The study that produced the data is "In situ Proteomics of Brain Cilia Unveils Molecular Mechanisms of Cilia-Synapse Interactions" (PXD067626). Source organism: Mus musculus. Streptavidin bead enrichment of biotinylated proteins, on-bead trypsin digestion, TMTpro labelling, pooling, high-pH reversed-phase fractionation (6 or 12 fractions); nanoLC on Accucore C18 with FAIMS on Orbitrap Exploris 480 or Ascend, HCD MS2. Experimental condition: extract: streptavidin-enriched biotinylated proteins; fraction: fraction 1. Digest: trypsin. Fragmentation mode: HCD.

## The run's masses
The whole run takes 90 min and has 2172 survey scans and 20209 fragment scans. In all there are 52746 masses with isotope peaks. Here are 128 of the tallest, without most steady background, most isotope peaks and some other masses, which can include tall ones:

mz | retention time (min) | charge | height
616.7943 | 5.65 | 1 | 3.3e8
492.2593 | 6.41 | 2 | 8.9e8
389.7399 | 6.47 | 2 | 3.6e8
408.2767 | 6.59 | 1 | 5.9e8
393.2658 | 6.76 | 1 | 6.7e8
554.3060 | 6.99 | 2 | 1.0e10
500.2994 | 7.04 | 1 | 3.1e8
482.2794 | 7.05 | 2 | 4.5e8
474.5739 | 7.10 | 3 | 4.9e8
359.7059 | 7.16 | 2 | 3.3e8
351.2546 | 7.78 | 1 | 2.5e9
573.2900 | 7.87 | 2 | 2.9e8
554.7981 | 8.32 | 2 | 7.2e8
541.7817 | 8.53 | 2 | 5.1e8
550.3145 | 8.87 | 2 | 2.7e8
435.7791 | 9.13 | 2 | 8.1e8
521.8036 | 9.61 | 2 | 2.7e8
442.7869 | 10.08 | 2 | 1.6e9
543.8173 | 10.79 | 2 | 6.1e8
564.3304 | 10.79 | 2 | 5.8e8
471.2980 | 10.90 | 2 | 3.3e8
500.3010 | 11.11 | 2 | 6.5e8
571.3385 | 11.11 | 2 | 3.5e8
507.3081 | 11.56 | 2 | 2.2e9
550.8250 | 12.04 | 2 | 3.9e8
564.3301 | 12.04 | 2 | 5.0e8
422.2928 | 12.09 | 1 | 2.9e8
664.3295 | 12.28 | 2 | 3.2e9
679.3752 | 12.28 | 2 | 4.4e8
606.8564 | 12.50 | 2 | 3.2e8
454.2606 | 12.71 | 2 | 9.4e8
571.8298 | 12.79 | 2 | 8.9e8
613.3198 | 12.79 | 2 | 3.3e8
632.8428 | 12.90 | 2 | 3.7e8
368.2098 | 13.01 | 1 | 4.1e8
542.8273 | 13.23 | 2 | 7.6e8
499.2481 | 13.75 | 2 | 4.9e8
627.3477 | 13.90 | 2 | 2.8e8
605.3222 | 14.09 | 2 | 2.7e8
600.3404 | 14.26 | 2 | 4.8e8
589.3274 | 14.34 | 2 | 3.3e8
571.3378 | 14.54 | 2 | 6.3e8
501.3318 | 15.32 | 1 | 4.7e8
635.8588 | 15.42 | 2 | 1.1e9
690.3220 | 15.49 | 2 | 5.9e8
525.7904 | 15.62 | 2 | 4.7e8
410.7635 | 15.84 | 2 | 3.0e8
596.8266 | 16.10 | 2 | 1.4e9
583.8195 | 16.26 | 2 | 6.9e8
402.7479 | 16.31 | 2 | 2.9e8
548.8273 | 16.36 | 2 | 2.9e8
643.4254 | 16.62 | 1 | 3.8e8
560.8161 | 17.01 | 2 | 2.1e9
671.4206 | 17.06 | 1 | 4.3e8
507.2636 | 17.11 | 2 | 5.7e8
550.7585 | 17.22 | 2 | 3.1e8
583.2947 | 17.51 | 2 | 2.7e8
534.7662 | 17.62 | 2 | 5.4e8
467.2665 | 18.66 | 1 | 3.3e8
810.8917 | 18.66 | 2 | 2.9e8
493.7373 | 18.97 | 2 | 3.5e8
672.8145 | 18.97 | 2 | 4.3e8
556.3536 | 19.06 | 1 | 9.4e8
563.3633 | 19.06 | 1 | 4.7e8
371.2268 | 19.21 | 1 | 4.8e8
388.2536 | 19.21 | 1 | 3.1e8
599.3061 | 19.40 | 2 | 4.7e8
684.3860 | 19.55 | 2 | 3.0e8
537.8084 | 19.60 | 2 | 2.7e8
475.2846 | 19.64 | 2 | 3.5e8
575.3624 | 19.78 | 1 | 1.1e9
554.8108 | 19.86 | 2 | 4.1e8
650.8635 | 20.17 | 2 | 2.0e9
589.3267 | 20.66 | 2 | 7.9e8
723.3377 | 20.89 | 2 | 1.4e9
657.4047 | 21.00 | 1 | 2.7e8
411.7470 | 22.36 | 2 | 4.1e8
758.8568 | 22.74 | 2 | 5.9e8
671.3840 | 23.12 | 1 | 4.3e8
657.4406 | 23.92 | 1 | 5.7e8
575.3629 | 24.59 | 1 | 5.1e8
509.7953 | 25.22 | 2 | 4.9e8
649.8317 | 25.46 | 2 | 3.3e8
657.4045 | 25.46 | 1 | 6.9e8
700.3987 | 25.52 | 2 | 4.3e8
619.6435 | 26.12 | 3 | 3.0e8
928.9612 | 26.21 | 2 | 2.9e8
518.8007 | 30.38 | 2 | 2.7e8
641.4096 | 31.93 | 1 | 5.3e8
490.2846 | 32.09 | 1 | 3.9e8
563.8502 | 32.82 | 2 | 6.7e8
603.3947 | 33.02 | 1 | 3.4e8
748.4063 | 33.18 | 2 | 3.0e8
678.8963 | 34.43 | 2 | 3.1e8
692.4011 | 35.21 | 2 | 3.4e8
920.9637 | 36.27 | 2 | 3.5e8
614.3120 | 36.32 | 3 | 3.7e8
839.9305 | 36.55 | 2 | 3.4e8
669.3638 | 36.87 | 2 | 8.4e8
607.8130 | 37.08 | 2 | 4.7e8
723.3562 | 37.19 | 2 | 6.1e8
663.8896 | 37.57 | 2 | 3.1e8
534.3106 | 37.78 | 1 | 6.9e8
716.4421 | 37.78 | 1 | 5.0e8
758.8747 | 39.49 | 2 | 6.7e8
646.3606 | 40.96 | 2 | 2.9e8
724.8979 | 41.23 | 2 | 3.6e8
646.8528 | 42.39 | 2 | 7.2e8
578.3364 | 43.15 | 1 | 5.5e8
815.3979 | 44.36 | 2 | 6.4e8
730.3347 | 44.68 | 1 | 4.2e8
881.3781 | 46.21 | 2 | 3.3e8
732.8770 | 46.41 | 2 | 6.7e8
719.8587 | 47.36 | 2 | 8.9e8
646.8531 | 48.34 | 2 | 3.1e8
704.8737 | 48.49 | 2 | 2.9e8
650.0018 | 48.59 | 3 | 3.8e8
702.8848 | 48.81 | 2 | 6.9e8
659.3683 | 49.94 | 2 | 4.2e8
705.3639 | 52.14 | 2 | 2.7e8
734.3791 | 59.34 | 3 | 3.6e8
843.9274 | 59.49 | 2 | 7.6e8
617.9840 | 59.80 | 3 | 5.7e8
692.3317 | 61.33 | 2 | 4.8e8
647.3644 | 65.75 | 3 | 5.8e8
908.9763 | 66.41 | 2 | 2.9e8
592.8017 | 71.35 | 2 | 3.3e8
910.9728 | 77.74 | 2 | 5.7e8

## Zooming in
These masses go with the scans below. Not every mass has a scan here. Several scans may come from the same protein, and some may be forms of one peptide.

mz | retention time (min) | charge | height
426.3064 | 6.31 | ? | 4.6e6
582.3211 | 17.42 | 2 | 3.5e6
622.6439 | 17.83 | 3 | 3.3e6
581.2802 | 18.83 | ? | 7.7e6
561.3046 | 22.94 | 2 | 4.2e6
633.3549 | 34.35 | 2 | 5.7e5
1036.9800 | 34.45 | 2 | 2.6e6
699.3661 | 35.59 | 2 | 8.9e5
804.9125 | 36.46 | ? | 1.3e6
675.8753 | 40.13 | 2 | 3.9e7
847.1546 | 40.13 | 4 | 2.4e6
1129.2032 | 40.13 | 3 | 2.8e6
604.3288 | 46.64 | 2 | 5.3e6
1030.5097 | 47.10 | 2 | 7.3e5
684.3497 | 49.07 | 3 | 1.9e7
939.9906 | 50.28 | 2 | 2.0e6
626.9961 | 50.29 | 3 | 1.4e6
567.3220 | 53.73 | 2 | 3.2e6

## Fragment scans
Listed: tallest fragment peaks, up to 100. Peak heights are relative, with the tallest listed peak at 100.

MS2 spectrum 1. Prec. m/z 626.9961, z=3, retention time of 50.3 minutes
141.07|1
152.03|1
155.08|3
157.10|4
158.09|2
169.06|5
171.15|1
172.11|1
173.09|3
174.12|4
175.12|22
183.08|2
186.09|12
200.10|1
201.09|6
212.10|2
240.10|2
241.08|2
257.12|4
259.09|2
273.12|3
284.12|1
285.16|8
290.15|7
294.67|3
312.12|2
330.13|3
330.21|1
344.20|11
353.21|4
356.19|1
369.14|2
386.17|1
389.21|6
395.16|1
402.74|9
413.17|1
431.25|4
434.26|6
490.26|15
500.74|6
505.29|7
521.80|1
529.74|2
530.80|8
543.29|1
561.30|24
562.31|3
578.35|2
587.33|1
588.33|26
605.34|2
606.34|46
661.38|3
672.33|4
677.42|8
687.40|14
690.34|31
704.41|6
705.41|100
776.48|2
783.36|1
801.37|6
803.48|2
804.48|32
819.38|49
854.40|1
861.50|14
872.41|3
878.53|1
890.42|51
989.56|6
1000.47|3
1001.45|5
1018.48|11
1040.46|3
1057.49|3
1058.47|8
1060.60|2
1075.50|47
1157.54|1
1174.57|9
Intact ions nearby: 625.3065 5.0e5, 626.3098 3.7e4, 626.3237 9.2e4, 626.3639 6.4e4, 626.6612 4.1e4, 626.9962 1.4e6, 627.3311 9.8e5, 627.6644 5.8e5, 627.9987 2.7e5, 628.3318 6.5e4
Proposed sequence: [+304.2071]-EATVVGQAEEATVDR
Match probability: 99%
From: A-kinase anchor protein 5 (Akap5, D3YVF0)
Ion assignments: 155.08 (int AT-H2O), 157.10 (int VG), 158.09 (y1-NH3), 172.11 (int QA-CO), 173.09 (int AT), 175.12 (y1), 183.08 (int AE-H2O), 186.09 (int GQ), 200.10 (int QA), 201.09 (int AE), 241.08 (int EE-H2O), 257.12 (int GQA), 259.09 (int EE), 273.12 (y2-NH3), 285.16 (int VGQ), 290.15 (y2), 312.12 (int AEE-H2O), 330.13 (int AEE), 356.19 (int VGQA), 386.17 (int GQAE), 389.21 (y3), 434.26 (b1), 490.26 (y4), 500.74 (y9-H2O^2), 505.29 (b2), 529.74 (y10-NH3^2), 543.29 (y5-H2O), 561.30 (y5), 578.35 (a3), 588.33 (b3-H2O), 606.34 (b3), 672.33 (y6-H2O), 677.42 (a4), 687.40 (b4-H2O), 690.34 (y6), 705.41 (b4), 776.48 (a5), 801.37 (y7-H2O), 804.48 (b5), 819.38 (y7), 861.50 (b6), 872.41 (y8-H2O), 890.42 (y8), 989.56 (b7), 1000.47 (y9-H2O), 1001.45 (y9-NH3), 1018.48 (y9), 1057.49 (y10-H2O), 1058.47 (y10-NH3), 1060.60 (b8), 1075.50 (y10), 1157.54 (y11-NH3), 1174.57 (y11)

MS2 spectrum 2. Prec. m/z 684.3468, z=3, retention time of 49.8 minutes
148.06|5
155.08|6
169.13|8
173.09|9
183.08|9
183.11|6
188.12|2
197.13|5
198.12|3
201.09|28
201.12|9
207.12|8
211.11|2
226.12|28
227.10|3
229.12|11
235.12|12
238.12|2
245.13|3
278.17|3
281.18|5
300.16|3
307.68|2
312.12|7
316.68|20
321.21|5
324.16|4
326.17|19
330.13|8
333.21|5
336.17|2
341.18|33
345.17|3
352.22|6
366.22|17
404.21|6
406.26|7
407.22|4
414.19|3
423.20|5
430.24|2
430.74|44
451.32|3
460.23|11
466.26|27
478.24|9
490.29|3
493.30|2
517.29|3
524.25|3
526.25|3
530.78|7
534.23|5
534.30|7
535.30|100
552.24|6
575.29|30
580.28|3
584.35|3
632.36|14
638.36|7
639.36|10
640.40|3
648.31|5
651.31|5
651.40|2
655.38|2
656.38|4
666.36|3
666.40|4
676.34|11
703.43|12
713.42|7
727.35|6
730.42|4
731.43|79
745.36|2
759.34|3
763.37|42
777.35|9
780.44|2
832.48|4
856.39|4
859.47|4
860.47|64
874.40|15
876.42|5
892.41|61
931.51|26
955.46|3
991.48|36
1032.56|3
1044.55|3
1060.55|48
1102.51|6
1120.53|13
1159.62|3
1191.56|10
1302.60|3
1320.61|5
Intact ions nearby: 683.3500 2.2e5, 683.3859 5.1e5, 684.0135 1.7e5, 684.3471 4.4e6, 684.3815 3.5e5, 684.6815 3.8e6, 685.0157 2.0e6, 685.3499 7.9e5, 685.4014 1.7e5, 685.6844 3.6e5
Proposed sequence: [+304.2071]-TEPVEAEVESTPHPQP
Match probability: 99%
From: Band 4.1-like protein 3 (Epb41l3, Q9WV92)
Ion assignments: 169.13 (int PV-CO), 173.09 (int EA-CO), 183.08 (int EA-H2O), 197.13 (int PV), 201.09 (int EA), 201.12 (int VE-CO), 207.12 (int PH-CO), 211.11 (int VE-H2O), 226.12 (y2-H2O), 227.10 (y2-NH3), 229.12 (int VE), 235.12 (int PH), 300.16 (int VEA), 312.12 (int EAE-H2O), 324.16 (y3-NH3), 326.17 (int EPV), 330.13 (int EAE), 336.17 (int TPH), 341.18 (y3), 406.26 (b1), 423.20 (int STPH), 460.23 (y4-H2O), 478.24 (y4), 517.29 (b2-H2O), 526.25 (int PVEAE), 535.30 (b2), 575.29 (y5), 632.36 (b3), 676.34 (y6), 703.43 (a4), 713.42 (b4-H2O), 731.43 (b4), 745.36 (y7-H2O), 763.37 (y7), 832.48 (a5), 860.47 (b5), 874.40 (y8-H2O), 892.41 (y8), 931.51 (b6), 991.48 (y9), 1032.56 (a7), 1060.55 (b7), 1102.51 (y10-H2O), 1120.53 (y10), 1159.62 (b8), 1191.56 (y11), 1302.60 (y12-H2O), 1320.61 (y12)

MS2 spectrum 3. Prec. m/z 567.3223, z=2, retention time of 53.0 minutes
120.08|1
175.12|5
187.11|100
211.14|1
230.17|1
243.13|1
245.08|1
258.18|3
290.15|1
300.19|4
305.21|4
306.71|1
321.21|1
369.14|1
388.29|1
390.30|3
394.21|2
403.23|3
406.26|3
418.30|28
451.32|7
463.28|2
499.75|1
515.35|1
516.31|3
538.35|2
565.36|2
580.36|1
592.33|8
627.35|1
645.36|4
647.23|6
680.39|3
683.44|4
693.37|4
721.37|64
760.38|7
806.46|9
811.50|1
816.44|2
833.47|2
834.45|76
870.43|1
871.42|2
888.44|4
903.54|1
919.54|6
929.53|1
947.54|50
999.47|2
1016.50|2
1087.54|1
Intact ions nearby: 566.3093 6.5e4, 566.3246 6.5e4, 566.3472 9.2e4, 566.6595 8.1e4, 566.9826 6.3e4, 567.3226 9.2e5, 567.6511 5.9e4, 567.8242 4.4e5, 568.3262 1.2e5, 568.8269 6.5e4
Proposed sequence: [+304.2071]-TGEEILPA
Match probability: 99%
From: Ral GTPase-activating protein subunit beta (Ralgapb, Q8BQZ4)
Ion assignments: 187.11 (y2), 211.14 (int LP), 243.13 (int EI), 300.19 (y3), 305.21 (tag ion), 406.26 (b1), 463.28 (b2), 592.33 (b3), 693.37 (a4), 721.37 (b4), 806.46 (a5), 816.44 (b5-H2O), 834.45 (b5), 919.54 (a6), 929.53 (b6-H2O), 947.54 (b6)

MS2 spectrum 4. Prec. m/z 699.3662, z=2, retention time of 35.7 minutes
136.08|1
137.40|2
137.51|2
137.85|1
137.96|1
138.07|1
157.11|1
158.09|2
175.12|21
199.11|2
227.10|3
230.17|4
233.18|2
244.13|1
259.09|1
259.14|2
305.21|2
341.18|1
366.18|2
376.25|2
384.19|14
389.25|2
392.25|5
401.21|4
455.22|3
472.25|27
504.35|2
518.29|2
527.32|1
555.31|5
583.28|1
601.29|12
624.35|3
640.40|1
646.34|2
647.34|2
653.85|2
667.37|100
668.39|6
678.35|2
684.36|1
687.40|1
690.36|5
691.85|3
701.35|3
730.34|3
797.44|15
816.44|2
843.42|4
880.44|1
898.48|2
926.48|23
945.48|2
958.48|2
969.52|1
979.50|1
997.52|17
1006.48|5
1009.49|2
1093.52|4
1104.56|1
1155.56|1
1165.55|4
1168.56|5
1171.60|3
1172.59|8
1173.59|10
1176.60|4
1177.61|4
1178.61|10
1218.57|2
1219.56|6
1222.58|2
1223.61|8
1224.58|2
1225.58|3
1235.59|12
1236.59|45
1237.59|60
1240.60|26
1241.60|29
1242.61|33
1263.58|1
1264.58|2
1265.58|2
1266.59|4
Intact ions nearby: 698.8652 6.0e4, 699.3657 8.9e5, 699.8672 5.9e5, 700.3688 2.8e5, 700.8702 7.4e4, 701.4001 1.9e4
Proposed sequence: [+304.2071]-SYLEEAPER
Match probability: 90%
Ion assignments: 136.08 (immonium Y), 157.11 (y1-H2O), 158.09 (y1-NH3), 175.12 (y1), 305.21 (tag ion), 384.19 (y3-NH3), 392.25 (b1), 401.21 (y3), 455.22 (y4-NH3), 472.25 (y4), 527.32 (a2), 555.31 (b2), 583.28 (y5-H2O), 601.29 (y5), 640.40 (a3), 668.39 (b3), 690.36 (precursor-H2O^2), 730.34 (y6), 797.44 (b4), 843.42 (y7), 898.48 (a5), 926.48 (b5), 969.52 (a6), 979.50 (b6-H2O), 997.52 (b6), 1006.48 (y8), 1223.61 (b8)

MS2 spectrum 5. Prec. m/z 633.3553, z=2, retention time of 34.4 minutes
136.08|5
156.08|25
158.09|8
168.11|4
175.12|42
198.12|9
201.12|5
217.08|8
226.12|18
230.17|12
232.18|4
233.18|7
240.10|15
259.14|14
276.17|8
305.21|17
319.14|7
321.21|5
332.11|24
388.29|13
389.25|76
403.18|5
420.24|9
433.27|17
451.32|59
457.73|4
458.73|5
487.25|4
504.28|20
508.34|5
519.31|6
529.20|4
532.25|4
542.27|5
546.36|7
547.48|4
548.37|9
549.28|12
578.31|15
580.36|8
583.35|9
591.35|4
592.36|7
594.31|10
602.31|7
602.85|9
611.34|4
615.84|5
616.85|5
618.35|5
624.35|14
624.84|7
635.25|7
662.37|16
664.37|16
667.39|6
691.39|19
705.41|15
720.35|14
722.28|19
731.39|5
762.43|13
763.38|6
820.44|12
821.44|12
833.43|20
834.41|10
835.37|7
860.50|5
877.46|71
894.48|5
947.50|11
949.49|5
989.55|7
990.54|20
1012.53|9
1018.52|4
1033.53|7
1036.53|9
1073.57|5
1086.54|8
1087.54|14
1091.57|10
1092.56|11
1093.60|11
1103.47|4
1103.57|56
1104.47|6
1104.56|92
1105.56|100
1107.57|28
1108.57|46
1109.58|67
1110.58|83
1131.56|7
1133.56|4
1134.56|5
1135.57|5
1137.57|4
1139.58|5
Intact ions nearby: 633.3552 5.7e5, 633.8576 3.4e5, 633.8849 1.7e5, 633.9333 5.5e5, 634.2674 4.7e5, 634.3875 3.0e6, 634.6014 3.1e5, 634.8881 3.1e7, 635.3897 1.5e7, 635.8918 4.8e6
Proposed sequence: [+304.2071]-QLSEDITR
Match probability: 99%
From: Band 4.1-like protein 3 (Epb41l3, Q9WV92)
Ion assignments: 158.09 (y1-NH3), 175.12 (y1), 259.14 (y2-NH3), 276.17 (y2), 305.21 (tag ion), 332.11 (int SED), 389.25 (y3), 433.27 (b1), 487.25 (y4-NH3), 504.28 (y4), 546.36 (b2), 624.35 (precursor-H2O^2), 624.84 (precursor-NH3^2), 720.35 (y6), 762.43 (b4), 833.43 (y7), 877.46 (b5), 990.54 (b6), 1073.57 (b7-H2O)

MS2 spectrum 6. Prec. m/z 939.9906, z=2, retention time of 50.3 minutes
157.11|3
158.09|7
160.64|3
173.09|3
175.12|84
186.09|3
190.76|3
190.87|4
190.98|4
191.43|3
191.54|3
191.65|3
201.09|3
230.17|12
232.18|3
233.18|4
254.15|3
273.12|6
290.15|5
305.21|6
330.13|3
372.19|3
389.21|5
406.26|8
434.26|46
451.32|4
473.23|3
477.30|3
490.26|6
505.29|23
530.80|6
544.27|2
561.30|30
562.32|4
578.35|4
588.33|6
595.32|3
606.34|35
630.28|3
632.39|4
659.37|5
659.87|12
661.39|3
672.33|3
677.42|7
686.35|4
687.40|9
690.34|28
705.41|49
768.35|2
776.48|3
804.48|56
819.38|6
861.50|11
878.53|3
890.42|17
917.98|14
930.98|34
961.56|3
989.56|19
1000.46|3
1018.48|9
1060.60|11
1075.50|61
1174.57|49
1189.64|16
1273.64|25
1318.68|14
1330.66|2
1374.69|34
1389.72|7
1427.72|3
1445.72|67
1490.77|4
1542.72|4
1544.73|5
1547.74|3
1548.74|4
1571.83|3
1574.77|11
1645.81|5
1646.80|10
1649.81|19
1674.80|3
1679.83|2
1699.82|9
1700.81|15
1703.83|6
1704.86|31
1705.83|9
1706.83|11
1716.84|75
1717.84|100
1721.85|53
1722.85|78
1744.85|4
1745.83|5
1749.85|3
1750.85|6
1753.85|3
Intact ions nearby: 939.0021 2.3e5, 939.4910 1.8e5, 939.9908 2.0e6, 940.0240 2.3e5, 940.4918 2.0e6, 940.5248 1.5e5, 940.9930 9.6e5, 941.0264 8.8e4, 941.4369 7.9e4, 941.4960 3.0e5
Same neutral mass as scan 1, at another charge and at about the same time. Shared peaks include that scan's y4, y5, y6, y7, y8, y9, y10 and y11.
Proposed sequence: [+304.2071]-EATVVGQAEEATVDR
Match probability: 99%
From: A-kinase anchor protein 5 (Akap5, D3YVF0)
Ion assignments: 157.11 (y1-H2O), 158.09 (y1-NH3), 173.09 (int AT), 175.12 (y1), 186.09 (int GQ), 201.09 (int AE), 273.12 (y2-NH3), 290.15 (y2), 305.21 (tag ion), 330.13 (int AEE), 372.19 (y3-NH3), 389.21 (y3), 406.26 (a1), 434.26 (b1), 473.23 (y4-NH3), 477.30 (a2), 490.26 (y4), 505.29 (b2), 544.27 (y5-NH3), 561.30 (y5), 578.35 (a3), 588.33 (b3-H2O), 606.34 (b3), 672.33 (y6-H2O), 677.42 (a4), 687.40 (b4-H2O), 690.34 (y6), 705.41 (b4), 776.48 (a5), 804.48 (b5), 819.38 (y7), 861.50 (b6), 890.42 (y8), 930.98 (precursor-H2O^2), 961.56 (a7), 989.56 (b7), 1018.48 (y9), 1060.60 (b8), 1075.50 (y10), 1174.57 (y11), 1189.64 (b9), 1273.64 (y12), 1318.68 (b10), 1374.69 (y13), 1389.72 (b11), 1427.72 (y14-H2O), 1445.72 (y14), 1490.77 (b12), 1571.83 (b13-H2O), 1704.86 (b14)

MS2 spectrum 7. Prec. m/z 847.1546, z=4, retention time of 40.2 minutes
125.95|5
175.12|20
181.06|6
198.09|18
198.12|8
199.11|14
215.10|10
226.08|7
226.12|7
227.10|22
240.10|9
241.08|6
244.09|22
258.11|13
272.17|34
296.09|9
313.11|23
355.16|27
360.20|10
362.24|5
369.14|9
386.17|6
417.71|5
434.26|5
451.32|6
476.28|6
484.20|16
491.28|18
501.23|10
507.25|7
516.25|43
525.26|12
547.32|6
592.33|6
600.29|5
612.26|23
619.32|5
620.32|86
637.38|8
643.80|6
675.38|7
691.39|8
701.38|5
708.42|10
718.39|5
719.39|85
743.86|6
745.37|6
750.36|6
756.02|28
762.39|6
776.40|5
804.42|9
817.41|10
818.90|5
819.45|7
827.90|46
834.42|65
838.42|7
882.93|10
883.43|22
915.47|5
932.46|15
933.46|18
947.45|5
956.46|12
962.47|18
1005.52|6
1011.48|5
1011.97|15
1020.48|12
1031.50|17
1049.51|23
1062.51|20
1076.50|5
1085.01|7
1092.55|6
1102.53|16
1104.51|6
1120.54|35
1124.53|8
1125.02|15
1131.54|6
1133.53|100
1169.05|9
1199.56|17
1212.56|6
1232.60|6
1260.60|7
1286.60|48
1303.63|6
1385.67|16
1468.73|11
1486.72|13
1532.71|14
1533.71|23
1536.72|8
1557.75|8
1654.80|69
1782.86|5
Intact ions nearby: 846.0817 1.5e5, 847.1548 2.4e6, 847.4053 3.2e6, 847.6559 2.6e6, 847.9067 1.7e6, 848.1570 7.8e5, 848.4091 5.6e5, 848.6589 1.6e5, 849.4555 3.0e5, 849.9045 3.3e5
Proposed sequence: [+304.2071]-GEEVDQSAPEQEQPATVSHEEEQASTIR
Match probability: 99%
From: Band 4.1-like protein 3 (Epb41l3, Q9WV92)
Ion assignments: 175.12 (y1), 198.12 (int QP-CO), 199.11 (int PE-CO), 215.10 (int VD), 226.12 (int QP), 227.10 (int PE), 240.10 (int EQ-H2O), 244.09 (int DQ), 258.11 (int EQ), 355.16 (int PEQ), 362.24 (b1), 386.17 (int QEQ), 476.28 (y4), 484.20 (int PEQE), 491.28 (b2), 547.32 (y5), 592.33 (a3), 600.29 (y10^2), 612.26 (int PEQEQ), 620.32 (b3), 643.80 (y11^2), 675.38 (y6), 691.39 (a4), 701.38 (b4-H2O), 719.39 (b4), 743.86 (y13^2), 756.02 (y20^3), 804.42 (y7), 818.90 (y15-H2O^2), 827.90 (y15^2), 834.42 (b5), 882.93 (y16-H2O^2), 883.43 (y16-NH3^2), 933.46 (y8), 947.45 (y17-H2O^2), 956.46 (y17^2), 962.47 (b6), 1011.48 (y18-H2O^2), 1011.97 (y18-NH3^2), 1020.48 (y18^2), 1031.50 (b7-H2O), 1049.51 (b7), 1062.51 (y9), 1076.50 (y19-NH3^2), 1085.01 (y19^2), 1092.55 (a8), 1102.53 (b8-H2O), 1120.54 (b8), 1124.53 (y20-H2O^2), 1125.02 (y20-NH3^2), 1133.53 (y20^2), 1169.05 (y21^2), 1199.56 (y10), 1212.56 (y22^2), 1286.60 (y11), 1385.67 (y12), 1486.72 (y13), 1557.75 (y14), 1654.80 (y15), 1782.86 (y16)

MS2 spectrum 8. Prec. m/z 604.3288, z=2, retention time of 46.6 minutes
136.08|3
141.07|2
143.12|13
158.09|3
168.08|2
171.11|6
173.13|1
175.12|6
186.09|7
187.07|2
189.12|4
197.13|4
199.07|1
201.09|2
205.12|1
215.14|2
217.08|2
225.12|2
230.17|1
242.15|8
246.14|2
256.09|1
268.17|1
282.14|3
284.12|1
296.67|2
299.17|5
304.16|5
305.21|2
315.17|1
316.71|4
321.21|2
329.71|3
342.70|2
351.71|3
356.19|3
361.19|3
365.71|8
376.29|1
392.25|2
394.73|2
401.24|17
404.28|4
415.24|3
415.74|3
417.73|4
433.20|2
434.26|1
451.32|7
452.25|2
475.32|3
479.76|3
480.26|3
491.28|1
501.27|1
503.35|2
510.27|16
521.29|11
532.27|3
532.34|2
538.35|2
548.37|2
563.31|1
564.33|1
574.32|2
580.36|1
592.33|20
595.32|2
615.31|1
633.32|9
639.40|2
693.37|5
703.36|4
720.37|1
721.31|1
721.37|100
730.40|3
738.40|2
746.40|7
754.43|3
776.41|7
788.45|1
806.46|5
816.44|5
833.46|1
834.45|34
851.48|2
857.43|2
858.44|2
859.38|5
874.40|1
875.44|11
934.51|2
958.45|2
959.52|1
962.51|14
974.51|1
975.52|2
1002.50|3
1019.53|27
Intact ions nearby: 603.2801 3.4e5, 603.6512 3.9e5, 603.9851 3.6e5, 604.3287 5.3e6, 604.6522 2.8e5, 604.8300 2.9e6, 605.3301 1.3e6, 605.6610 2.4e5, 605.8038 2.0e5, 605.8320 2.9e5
Proposed sequence: [+304.2071]-SEAELQGLG
Match probability: 99%
From: SH2 domain-containing protein 5 (Sh2d5, Q8JZW5)
Ion assignments: 158.09 (int QG-CO), 171.11 (y2-H2O), 186.09 (int QG), 189.12 (y2), 201.09 (int EA), 242.15 (int LQ), 246.14 (y3), 299.17 (int LQG), 305.21 (tag ion), 356.19 (y4-H2O), 392.25 (b1), 521.29 (b2), 564.33 (a3), 574.32 (b3-H2O), 592.33 (b3), 595.32 (precursor-H2O^2), 693.37 (a4), 703.36 (b4-H2O), 721.37 (b4), 806.46 (a5), 816.44 (b5-H2O), 834.45 (b5), 934.51 (a6), 962.51 (b6), 1002.50 (b7-NH3), 1019.53 (b7)

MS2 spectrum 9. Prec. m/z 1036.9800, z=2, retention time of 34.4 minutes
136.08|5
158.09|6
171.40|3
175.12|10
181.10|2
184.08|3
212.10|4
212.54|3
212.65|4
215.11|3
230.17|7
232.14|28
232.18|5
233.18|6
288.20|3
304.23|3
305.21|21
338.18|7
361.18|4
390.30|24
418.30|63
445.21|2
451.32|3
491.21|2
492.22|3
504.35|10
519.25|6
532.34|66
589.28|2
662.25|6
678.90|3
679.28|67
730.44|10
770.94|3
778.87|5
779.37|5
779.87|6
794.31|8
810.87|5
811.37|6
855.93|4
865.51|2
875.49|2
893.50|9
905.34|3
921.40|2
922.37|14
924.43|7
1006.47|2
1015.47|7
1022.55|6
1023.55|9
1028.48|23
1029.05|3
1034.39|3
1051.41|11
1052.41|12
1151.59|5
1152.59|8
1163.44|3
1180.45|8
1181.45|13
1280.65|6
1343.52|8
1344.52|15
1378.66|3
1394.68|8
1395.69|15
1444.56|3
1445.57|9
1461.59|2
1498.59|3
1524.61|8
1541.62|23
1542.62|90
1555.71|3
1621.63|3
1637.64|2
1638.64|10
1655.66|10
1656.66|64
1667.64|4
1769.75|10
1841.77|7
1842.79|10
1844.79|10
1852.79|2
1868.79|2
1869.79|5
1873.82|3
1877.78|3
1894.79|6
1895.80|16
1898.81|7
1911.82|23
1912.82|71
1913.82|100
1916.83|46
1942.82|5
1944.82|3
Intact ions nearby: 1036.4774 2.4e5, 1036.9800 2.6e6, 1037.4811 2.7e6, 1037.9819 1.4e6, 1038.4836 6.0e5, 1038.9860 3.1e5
Proposed sequence: [+304.2071]-LNPTYEEQDC[+57.0215]GTEGR
Match probability: 99%
From: SH2 domain-containing protein 5 (Sh2d5, Q8JZW5)
Ion assignments: 136.08 (immonium Y), 158.09 (y1-NH3), 175.12 (y1), 215.11 (y2-NH3), 232.14 (y2), 305.21 (tag ion), 361.18 (y3), 390.30 (a1), 418.30 (b1), 445.21 (y4-NH3), 491.21 (int PTYE), 504.35 (a2), 519.25 (y5), 532.34 (b2), 662.25 (y6-NH3), 679.28 (y6), 730.44 (b4), 794.31 (y7), 865.51 (a5), 875.49 (b5-H2O), 893.50 (b5), 905.34 (y8-NH3), 922.37 (y8), 1022.55 (b6), 1034.39 (y9-NH3), 1051.41 (y9), 1052.41 (y9 iso1), 1151.59 (b7), 1180.45 (y10), 1343.52 (y11), 1394.68 (b9), 1444.56 (y12), 1541.62 (y13), 1637.64 (y14-H2O), 1638.64 (y14-NH3), 1655.66 (y14)

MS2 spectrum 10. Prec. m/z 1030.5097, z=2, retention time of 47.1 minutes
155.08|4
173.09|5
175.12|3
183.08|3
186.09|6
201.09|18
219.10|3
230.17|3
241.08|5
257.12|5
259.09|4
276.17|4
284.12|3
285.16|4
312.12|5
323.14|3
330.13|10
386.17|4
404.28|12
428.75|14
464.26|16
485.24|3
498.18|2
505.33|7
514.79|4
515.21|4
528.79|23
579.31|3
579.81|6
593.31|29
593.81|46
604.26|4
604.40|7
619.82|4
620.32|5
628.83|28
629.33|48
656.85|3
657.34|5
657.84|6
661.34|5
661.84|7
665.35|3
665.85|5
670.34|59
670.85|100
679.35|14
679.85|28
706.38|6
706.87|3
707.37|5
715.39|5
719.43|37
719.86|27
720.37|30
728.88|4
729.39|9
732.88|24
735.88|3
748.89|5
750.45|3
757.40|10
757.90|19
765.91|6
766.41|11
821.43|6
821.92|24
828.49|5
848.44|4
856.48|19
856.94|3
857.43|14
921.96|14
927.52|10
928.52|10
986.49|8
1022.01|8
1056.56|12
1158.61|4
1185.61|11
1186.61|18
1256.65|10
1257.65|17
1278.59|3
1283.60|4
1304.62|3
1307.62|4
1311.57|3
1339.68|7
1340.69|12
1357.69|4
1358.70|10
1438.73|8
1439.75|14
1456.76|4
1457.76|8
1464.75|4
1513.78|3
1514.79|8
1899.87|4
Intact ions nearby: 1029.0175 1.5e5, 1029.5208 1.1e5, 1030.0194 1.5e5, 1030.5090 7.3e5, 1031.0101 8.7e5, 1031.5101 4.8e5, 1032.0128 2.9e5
Proposed sequence: [+304.2071]-VTVDHAEEATVGQAEEA
Match probability: 99%
From: A-kinase anchor protein 5 (Akap5, D3YVF0)
Ion assignments: 201.09 (y2-H2O), 219.10 (y2), 257.12 (int GQA), 285.16 (int VGQ), 330.13 (y3-H2O), 386.17 (int GQAE), 404.28 (b1), 505.33 (b2), 593.31 (b8^2), 604.26 (y6), 604.40 (b3), 619.82 (b9-H2O^2), 620.32 (b9-H2O^2 iso1), 628.83 (b9^2), 670.34 (b10-H2O^2), 679.35 (b10^2), 719.43 (b4), 728.88 (b11^2), 757.40 (b12^2), 821.43 (b13^2), 828.49 (a5), 856.48 (b5), 856.94 (b14^2), 927.52 (b6), 928.52 (b6 iso1), 1056.56 (b7), 1185.61 (b8), 1256.65 (b9), 1339.68 (b10-H2O), 1357.69 (b10), 1456.76 (b11), 1513.78 (b12)

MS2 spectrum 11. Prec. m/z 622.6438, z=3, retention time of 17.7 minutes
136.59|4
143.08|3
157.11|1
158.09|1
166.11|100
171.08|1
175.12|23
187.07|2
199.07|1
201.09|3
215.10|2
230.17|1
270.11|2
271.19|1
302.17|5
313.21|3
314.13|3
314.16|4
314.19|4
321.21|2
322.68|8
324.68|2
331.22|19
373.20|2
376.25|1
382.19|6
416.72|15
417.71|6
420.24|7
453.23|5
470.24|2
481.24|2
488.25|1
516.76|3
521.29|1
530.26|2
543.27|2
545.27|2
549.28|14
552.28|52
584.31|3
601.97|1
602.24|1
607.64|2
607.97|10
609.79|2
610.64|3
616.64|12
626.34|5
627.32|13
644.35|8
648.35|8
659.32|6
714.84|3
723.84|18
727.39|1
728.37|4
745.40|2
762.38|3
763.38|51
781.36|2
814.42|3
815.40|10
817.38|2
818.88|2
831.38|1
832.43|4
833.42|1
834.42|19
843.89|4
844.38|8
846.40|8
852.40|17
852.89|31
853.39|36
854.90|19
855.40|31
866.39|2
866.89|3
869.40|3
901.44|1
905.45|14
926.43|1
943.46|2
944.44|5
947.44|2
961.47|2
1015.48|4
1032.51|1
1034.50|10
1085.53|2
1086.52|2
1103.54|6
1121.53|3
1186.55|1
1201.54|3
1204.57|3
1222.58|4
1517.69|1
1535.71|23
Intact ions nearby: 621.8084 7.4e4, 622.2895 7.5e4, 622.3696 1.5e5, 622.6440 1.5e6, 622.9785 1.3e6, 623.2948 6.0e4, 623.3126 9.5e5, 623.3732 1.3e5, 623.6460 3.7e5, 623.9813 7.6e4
Proposed sequence: [+304.2071]-DEVDAAESTPTDRR
Match probability: 99%
From: Band 4.1-like protein 3 (Epb41l3, Q9WV92)
Ion assignments: 143.08 (int AA), 157.11 (y1-H2O), 158.09 (y1-NH3), 166.11 (y2^2), 175.12 (y1), 187.07 (int DA), 201.09 (int AE), 215.10 (int VD), 313.21 (y2-H2O), 314.13 (int PTD), 314.16 (y5-NH3^2), 314.19 (y2-NH3), 322.68 (y5^2), 331.22 (y2), 373.20 (y6^2), 416.72 (y7^2), 420.24 (b1), 470.24 (int PTDR), 481.24 (y8^2), 516.76 (y9^2), 521.29 (a2), 530.26 (y4-NH3), 543.27 (y10-H2O^2), 549.28 (b2), 552.28 (y10^2), 609.79 (y11^2), 616.64 (precursor-H2O^3), 626.34 (y5-H2O), 627.32 (y5-NH3), 644.35 (y5), 648.35 (b3), 659.32 (y12^2), 714.84 (y13-H2O^2), 723.84 (y13^2), 727.39 (y6-H2O), 728.37 (y6-NH3), 745.40 (y6), 763.38 (b4), 814.42 (y7-H2O), 815.40 (y7-NH3), 832.43 (y7), 834.42 (b5), 846.40 (b13^2), 905.45 (b6), 943.46 (y8-H2O), 944.44 (y8-NH3), 961.47 (y8), 1015.48 (y9-NH3), 1032.51 (y9), 1034.50 (b7), 1085.53 (y10-H2O), 1086.52 (y10-NH3), 1103.54 (y10), 1121.53 (b8), 1201.54 (y11-NH3), 1204.57 (b9-H2O), 1222.58 (b9), 1517.69 (b12-H2O), 1535.71 (b12)

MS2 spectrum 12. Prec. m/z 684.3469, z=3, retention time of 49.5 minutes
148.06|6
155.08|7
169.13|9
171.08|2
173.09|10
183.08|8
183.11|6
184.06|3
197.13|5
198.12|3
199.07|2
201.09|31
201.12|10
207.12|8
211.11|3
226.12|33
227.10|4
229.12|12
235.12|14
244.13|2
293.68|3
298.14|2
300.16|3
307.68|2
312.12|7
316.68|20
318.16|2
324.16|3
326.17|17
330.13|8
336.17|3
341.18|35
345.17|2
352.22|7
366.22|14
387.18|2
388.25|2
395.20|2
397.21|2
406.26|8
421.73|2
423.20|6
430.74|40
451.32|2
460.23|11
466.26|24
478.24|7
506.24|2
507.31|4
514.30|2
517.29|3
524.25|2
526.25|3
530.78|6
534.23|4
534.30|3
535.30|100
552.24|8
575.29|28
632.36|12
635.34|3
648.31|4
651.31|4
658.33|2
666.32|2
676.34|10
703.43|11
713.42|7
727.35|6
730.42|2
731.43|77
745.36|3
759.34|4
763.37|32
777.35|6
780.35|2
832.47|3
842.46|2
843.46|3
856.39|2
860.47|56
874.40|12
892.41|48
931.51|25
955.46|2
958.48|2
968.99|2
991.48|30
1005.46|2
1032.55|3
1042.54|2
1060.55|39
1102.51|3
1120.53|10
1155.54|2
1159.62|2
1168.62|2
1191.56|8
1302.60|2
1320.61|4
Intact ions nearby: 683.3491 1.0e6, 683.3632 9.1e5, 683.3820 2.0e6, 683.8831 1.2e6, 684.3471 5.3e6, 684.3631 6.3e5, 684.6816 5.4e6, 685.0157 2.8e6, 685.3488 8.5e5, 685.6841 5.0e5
The same precursor as scan 2 and at about the same time. Shared peaks include that scan's y5, y6, y7, y8, y9, y10, y11 and y12.
Proposed sequence: [+304.2071]-TEPVEAEVESTPHPQP
Match probability: 99%
From: Band 4.1-like protein 3 (Epb41l3, Q9WV92)
Ion assignments: 169.13 (int PV-CO), 173.09 (int EA-CO), 183.08 (int EA-H2O), 197.13 (int PV), 201.09 (int EA), 201.12 (int VE-CO), 207.12 (int PH-CO), 211.11 (int VE-H2O), 226.12 (y2-H2O), 227.10 (y2-NH3), 229.12 (int VE), 235.12 (int PH), 244.13 (y2), 300.16 (int VEA), 312.12 (int EAE-H2O), 318.16 (int TPH-H2O), 324.16 (y3-NH3), 326.17 (int EPV), 330.13 (int EAE), 336.17 (int TPH), 341.18 (y3), 397.21 (int PVEA), 406.26 (b1), 423.20 (int STPH), 460.23 (y4-H2O), 478.24 (y4), 507.31 (a2), 517.29 (b2-H2O), 526.25 (int PVEAE), 535.30 (b2), 575.29 (y5), 632.36 (b3), 658.33 (y6-H2O), 676.34 (y6), 703.43 (a4), 713.42 (b4-H2O), 731.43 (b4), 745.36 (y7-H2O), 763.37 (y7), 832.47 (a5), 842.46 (b5-H2O), 860.47 (b5), 874.40 (y8-H2O), 892.41 (y8), 931.51 (b6), 991.48 (y9), 1032.55 (a7), 1042.54 (b7-H2O), 1060.55 (b7), 1102.51 (y10-H2O), 1120.53 (y10), 1159.62 (b8), 1191.56 (y11), 1302.60 (y12-H2O), 1320.61 (y12)

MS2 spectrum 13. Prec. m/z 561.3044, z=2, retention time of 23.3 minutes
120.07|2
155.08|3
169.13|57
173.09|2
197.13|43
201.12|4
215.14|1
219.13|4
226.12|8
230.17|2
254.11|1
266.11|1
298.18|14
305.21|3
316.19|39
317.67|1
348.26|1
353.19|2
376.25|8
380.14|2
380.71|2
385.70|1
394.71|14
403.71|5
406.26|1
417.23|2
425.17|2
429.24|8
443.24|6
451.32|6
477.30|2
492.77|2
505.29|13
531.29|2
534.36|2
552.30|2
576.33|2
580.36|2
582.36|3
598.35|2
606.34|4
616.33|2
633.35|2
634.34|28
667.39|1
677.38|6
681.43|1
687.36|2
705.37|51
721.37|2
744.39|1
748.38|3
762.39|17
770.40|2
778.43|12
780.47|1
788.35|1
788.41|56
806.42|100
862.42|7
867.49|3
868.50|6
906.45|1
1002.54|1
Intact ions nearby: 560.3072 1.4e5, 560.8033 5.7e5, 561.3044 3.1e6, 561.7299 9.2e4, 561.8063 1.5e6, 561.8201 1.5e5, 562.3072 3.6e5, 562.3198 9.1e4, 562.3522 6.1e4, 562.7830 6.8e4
Proposed sequence: [+304.2071]-AEEATPVT
Match probability: 99%
From: Band 4.1-like protein 3 (Epb41l3, Q9WV92)
Ion assignments: 120.07 (y1), 155.08 (int AT-H2O), 169.13 (int PV-CO), 173.09 (int AT), 197.13 (int PV), 201.12 (y2-H2O), 219.13 (y2), 298.18 (y3-H2O), 305.21 (tag ion), 316.19 (y3), 348.26 (a1), 376.25 (b1), 417.23 (y4), 477.30 (a2), 505.29 (b2), 552.30 (precursor-H2O^2), 606.34 (a3), 616.33 (b3-H2O), 634.34 (b3), 677.38 (a4), 687.36 (b4-H2O), 705.37 (b4), 778.43 (a5), 788.41 (b5-H2O), 806.42 (b5), 1002.54 (b7)

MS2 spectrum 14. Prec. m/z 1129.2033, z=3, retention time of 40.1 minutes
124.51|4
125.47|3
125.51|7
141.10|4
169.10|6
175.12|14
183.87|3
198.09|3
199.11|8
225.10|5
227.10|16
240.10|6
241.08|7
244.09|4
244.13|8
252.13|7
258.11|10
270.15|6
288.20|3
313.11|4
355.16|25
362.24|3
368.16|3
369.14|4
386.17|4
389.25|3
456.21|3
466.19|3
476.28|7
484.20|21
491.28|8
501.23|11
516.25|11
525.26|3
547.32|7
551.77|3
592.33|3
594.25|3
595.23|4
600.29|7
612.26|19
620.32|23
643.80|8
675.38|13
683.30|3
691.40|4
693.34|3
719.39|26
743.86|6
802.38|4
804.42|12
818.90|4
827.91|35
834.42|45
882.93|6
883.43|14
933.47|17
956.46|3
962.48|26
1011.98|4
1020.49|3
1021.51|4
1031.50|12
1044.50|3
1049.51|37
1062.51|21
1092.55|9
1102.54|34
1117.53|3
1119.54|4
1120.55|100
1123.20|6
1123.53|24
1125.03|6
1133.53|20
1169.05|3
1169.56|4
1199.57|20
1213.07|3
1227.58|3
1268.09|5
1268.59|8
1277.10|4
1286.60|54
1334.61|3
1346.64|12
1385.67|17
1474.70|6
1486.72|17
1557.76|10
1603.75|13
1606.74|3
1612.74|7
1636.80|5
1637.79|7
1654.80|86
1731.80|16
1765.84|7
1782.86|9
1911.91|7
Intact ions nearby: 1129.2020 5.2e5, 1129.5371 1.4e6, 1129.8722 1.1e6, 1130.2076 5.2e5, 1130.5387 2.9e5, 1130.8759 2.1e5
Same neutral mass as scan 7, at another charge and at about the same time. Shared peaks include that scan's y14, y15, y15^2, y16, y17^2, y18^2, y20^2 and y21^2.
Proposed sequence: [+304.2071]-GEEVDQSAPEQEQPATVSHEEEQASTIR
Match probability: 99%
From: Band 4.1-like protein 3 (Epb41l3, Q9WV92)
Ion assignments: 141.10 (int AP-CO), 169.10 (int AP), 175.12 (y1), 199.11 (int PE-CO), 225.10 (int SH), 227.10 (int PE), 240.10 (int EQ-H2O), 244.09 (int DQ), 252.13 (int PAT-H2O), 258.11 (int EQ), 270.15 (int PAT), 288.20 (y2), 355.16 (int PEQ), 362.24 (b1), 368.16 (int QEQ-H2O), 386.17 (int QEQ), 389.25 (y3), 476.28 (y4), 484.20 (int PEQE), 491.28 (b2), 547.32 (y5), 592.33 (a3), 600.29 (y10^2), 612.26 (int PEQEQ), 620.32 (b3), 643.80 (y11^2), 675.38 (y6), 691.40 (a4), 693.34 (y12^2), 719.39 (b4), 743.86 (y13^2), 804.42 (y7), 818.90 (y15-H2O^2), 827.91 (y15^2), 834.42 (b5), 882.93 (y16-H2O^2), 883.43 (y16-NH3^2), 933.47 (y8), 956.46 (y17^2), 962.48 (b6), 1011.98 (y18-NH3^2), 1020.49 (y18^2), 1021.51 (a7), 1031.50 (b7-H2O), 1044.50 (y9-H2O), 1049.51 (b7), 1062.51 (y9), 1092.55 (a8), 1102.54 (b8-H2O), 1120.55 (b8), 1123.20 (precursor-H2O^3), 1123.53 (precursor-NH3^3), 1125.03 (y20-NH3^2), 1133.53 (y20^2), 1169.05 (y21^2), 1169.56 (y21^2 iso1), 1199.57 (y10), 1268.09 (y23-NH3^2), 1268.59 (y11-H2O), 1286.60 (y11), 1346.64 (b10), 1385.67 (y12), 1474.70 (b11), 1486.72 (y13), 1557.76 (y14), 1603.75 (b12), 1636.80 (y15-H2O), 1637.79 (y15-H2O iso1), 1654.80 (y15), 1731.80 (b13), 1765.84 (y16-NH3), 1782.86 (y16), 1911.91 (y17)

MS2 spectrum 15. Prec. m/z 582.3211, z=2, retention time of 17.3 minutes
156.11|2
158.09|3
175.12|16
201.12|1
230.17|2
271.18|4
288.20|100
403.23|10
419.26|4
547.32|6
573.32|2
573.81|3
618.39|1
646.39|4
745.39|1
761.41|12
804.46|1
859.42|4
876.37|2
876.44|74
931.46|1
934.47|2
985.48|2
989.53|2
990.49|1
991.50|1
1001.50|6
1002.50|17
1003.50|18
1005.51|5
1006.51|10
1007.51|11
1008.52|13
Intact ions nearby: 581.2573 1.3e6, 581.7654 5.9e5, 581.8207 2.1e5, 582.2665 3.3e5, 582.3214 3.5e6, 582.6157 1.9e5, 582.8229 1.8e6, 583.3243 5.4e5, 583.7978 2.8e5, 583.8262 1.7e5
Proposed sequence: [+304.2071]-NQVDDIR
Match probability: 99%
From: Auxilin (Dnajc6, Q80TZ3)
Ion assignments: 158.09 (y1-NH3), 175.12 (y1), 271.18 (y2-NH3), 288.20 (y2), 403.23 (y3), 419.26 (b1), 547.32 (b2), 573.32 (precursor-H2O^2), 573.81 (precursor-NH3^2), 618.39 (a3), 646.39 (b3), 745.39 (y6), 761.41 (b4), 859.42 (b5-NH3), 876.44 (b5), 989.53 (b6)

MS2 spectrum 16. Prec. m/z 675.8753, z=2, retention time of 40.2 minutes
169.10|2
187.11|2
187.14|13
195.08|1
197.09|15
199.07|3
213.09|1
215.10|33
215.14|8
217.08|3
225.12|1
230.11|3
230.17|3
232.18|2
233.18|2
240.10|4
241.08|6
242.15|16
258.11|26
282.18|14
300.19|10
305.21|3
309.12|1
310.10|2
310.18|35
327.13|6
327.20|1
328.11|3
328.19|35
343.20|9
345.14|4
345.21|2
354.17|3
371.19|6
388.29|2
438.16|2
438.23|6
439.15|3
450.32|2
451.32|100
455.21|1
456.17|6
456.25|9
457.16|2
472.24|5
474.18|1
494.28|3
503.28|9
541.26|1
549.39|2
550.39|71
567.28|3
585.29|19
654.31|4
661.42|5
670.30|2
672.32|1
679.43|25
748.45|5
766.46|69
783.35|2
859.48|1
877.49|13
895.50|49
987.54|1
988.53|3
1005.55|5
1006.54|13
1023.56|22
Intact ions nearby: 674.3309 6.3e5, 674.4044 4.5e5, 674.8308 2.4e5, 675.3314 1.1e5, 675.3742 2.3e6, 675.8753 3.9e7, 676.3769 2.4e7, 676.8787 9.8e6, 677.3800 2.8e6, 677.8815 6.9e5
Proposed sequence: [+42.0106]-ATLQESEVK[+304.2071]
Match probability: 99%
From: Lysine--tRNA ligase (Kars1, Q99MN1)
Ion assignments: 187.11 (a2), 187.14 (int TL-CO), 197.09 (b2-H2O), 199.07 (int ES-H2O), 215.10 (b2), 215.14 (int TL), 217.08 (int ES), 230.11 (int QE-CO), 240.10 (int QE-H2O), 242.15 (int LQ), 258.11 (int QE), 300.19 (a3), 305.21 (tag ion), 310.18 (b3-H2O), 327.13 (int QES-H2O), 328.19 (b3), 343.20 (int TLQ), 345.14 (int QES), 371.19 (int LQE), 438.23 (b4-H2O), 451.32 (y1), 456.25 (b4), 472.24 (int TLQE), 474.18 (int QESE), 503.28 (y6-H2O^2), 550.39 (y2), 567.28 (b5-H2O), 585.29 (b5), 654.31 (b6-H2O), 661.42 (y3-H2O), 672.32 (b6), 679.43 (y3), 748.45 (y4-H2O), 766.46 (y4), 783.35 (b7-H2O), 877.49 (y5-H2O), 895.50 (y5), 1005.55 (y6-H2O), 1006.54 (y6-NH3), 1023.56 (y6)

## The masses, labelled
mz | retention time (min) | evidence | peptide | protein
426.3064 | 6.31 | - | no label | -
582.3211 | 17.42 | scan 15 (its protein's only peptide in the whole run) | [+304.2071]-NQVDDIR | Dnajc6 (rests on one peptide)
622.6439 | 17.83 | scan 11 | [+304.2071]-DEVDAAESTPTDRR | Epb41l3
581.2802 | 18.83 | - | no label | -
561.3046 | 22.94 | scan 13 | [+304.2071]-AEEATPVT | Epb41l3
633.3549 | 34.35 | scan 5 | [+304.2071]-QLSEDITR | Epb41l3
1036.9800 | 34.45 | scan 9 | [+304.2071]-LNPTYEEQDC[+57.0215]GTEGR | Sh2d5
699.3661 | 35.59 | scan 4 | [+304.2071]-SYLEEAPER | -
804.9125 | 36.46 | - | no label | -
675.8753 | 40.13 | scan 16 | [+42.0106]-ATLQESEVK[+304.2071] | Kars1
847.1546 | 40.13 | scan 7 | [+304.2071]-GEEVDQSAPEQEQPATVSHEEEQASTIR | Epb41l3
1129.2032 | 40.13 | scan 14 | [+304.2071]-GEEVDQSAPEQEQPATVSHEEEQASTIR | Epb41l3
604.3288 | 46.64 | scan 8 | [+304.2071]-SEAELQGLG | Sh2d5
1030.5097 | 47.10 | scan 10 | [+304.2071]-VTVDHAEEATVGQAEEA | Akap5
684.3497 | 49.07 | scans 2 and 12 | [+304.2071]-TEPVEAEVESTPHPQP | Epb41l3
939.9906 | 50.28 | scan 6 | [+304.2071]-EATVVGQAEEATVDR | Akap5
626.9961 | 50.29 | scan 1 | [+304.2071]-EATVVGQAEEATVDR | Akap5
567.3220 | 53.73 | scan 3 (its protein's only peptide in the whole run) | [+304.2071]-TGEEILPA | Ralgapb (rests on one peptide)

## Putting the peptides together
- Scans 1, 6 and 10: 2 peptides of A-kinase anchor protein 5 (Akap5, D3YVF0). These scans cover residues 425-439 and 539-555 of its 745 residues.
- Scans 2, 5, 7, 11, 12, 13 and 14: 5 peptides of Band 4.1-like protein 3 (Epb41l3, Q9WV92). These scans cover residues 203-210, 514-521, 669-684, 717-730 and 750-777 of its 929 residues.
- Scans 8 and 9: 2 peptides of SH2 domain-containing protein 5 (Sh2d5, Q8JZW5). These scans cover residues 394-408 and 421-429 of its 429 residues.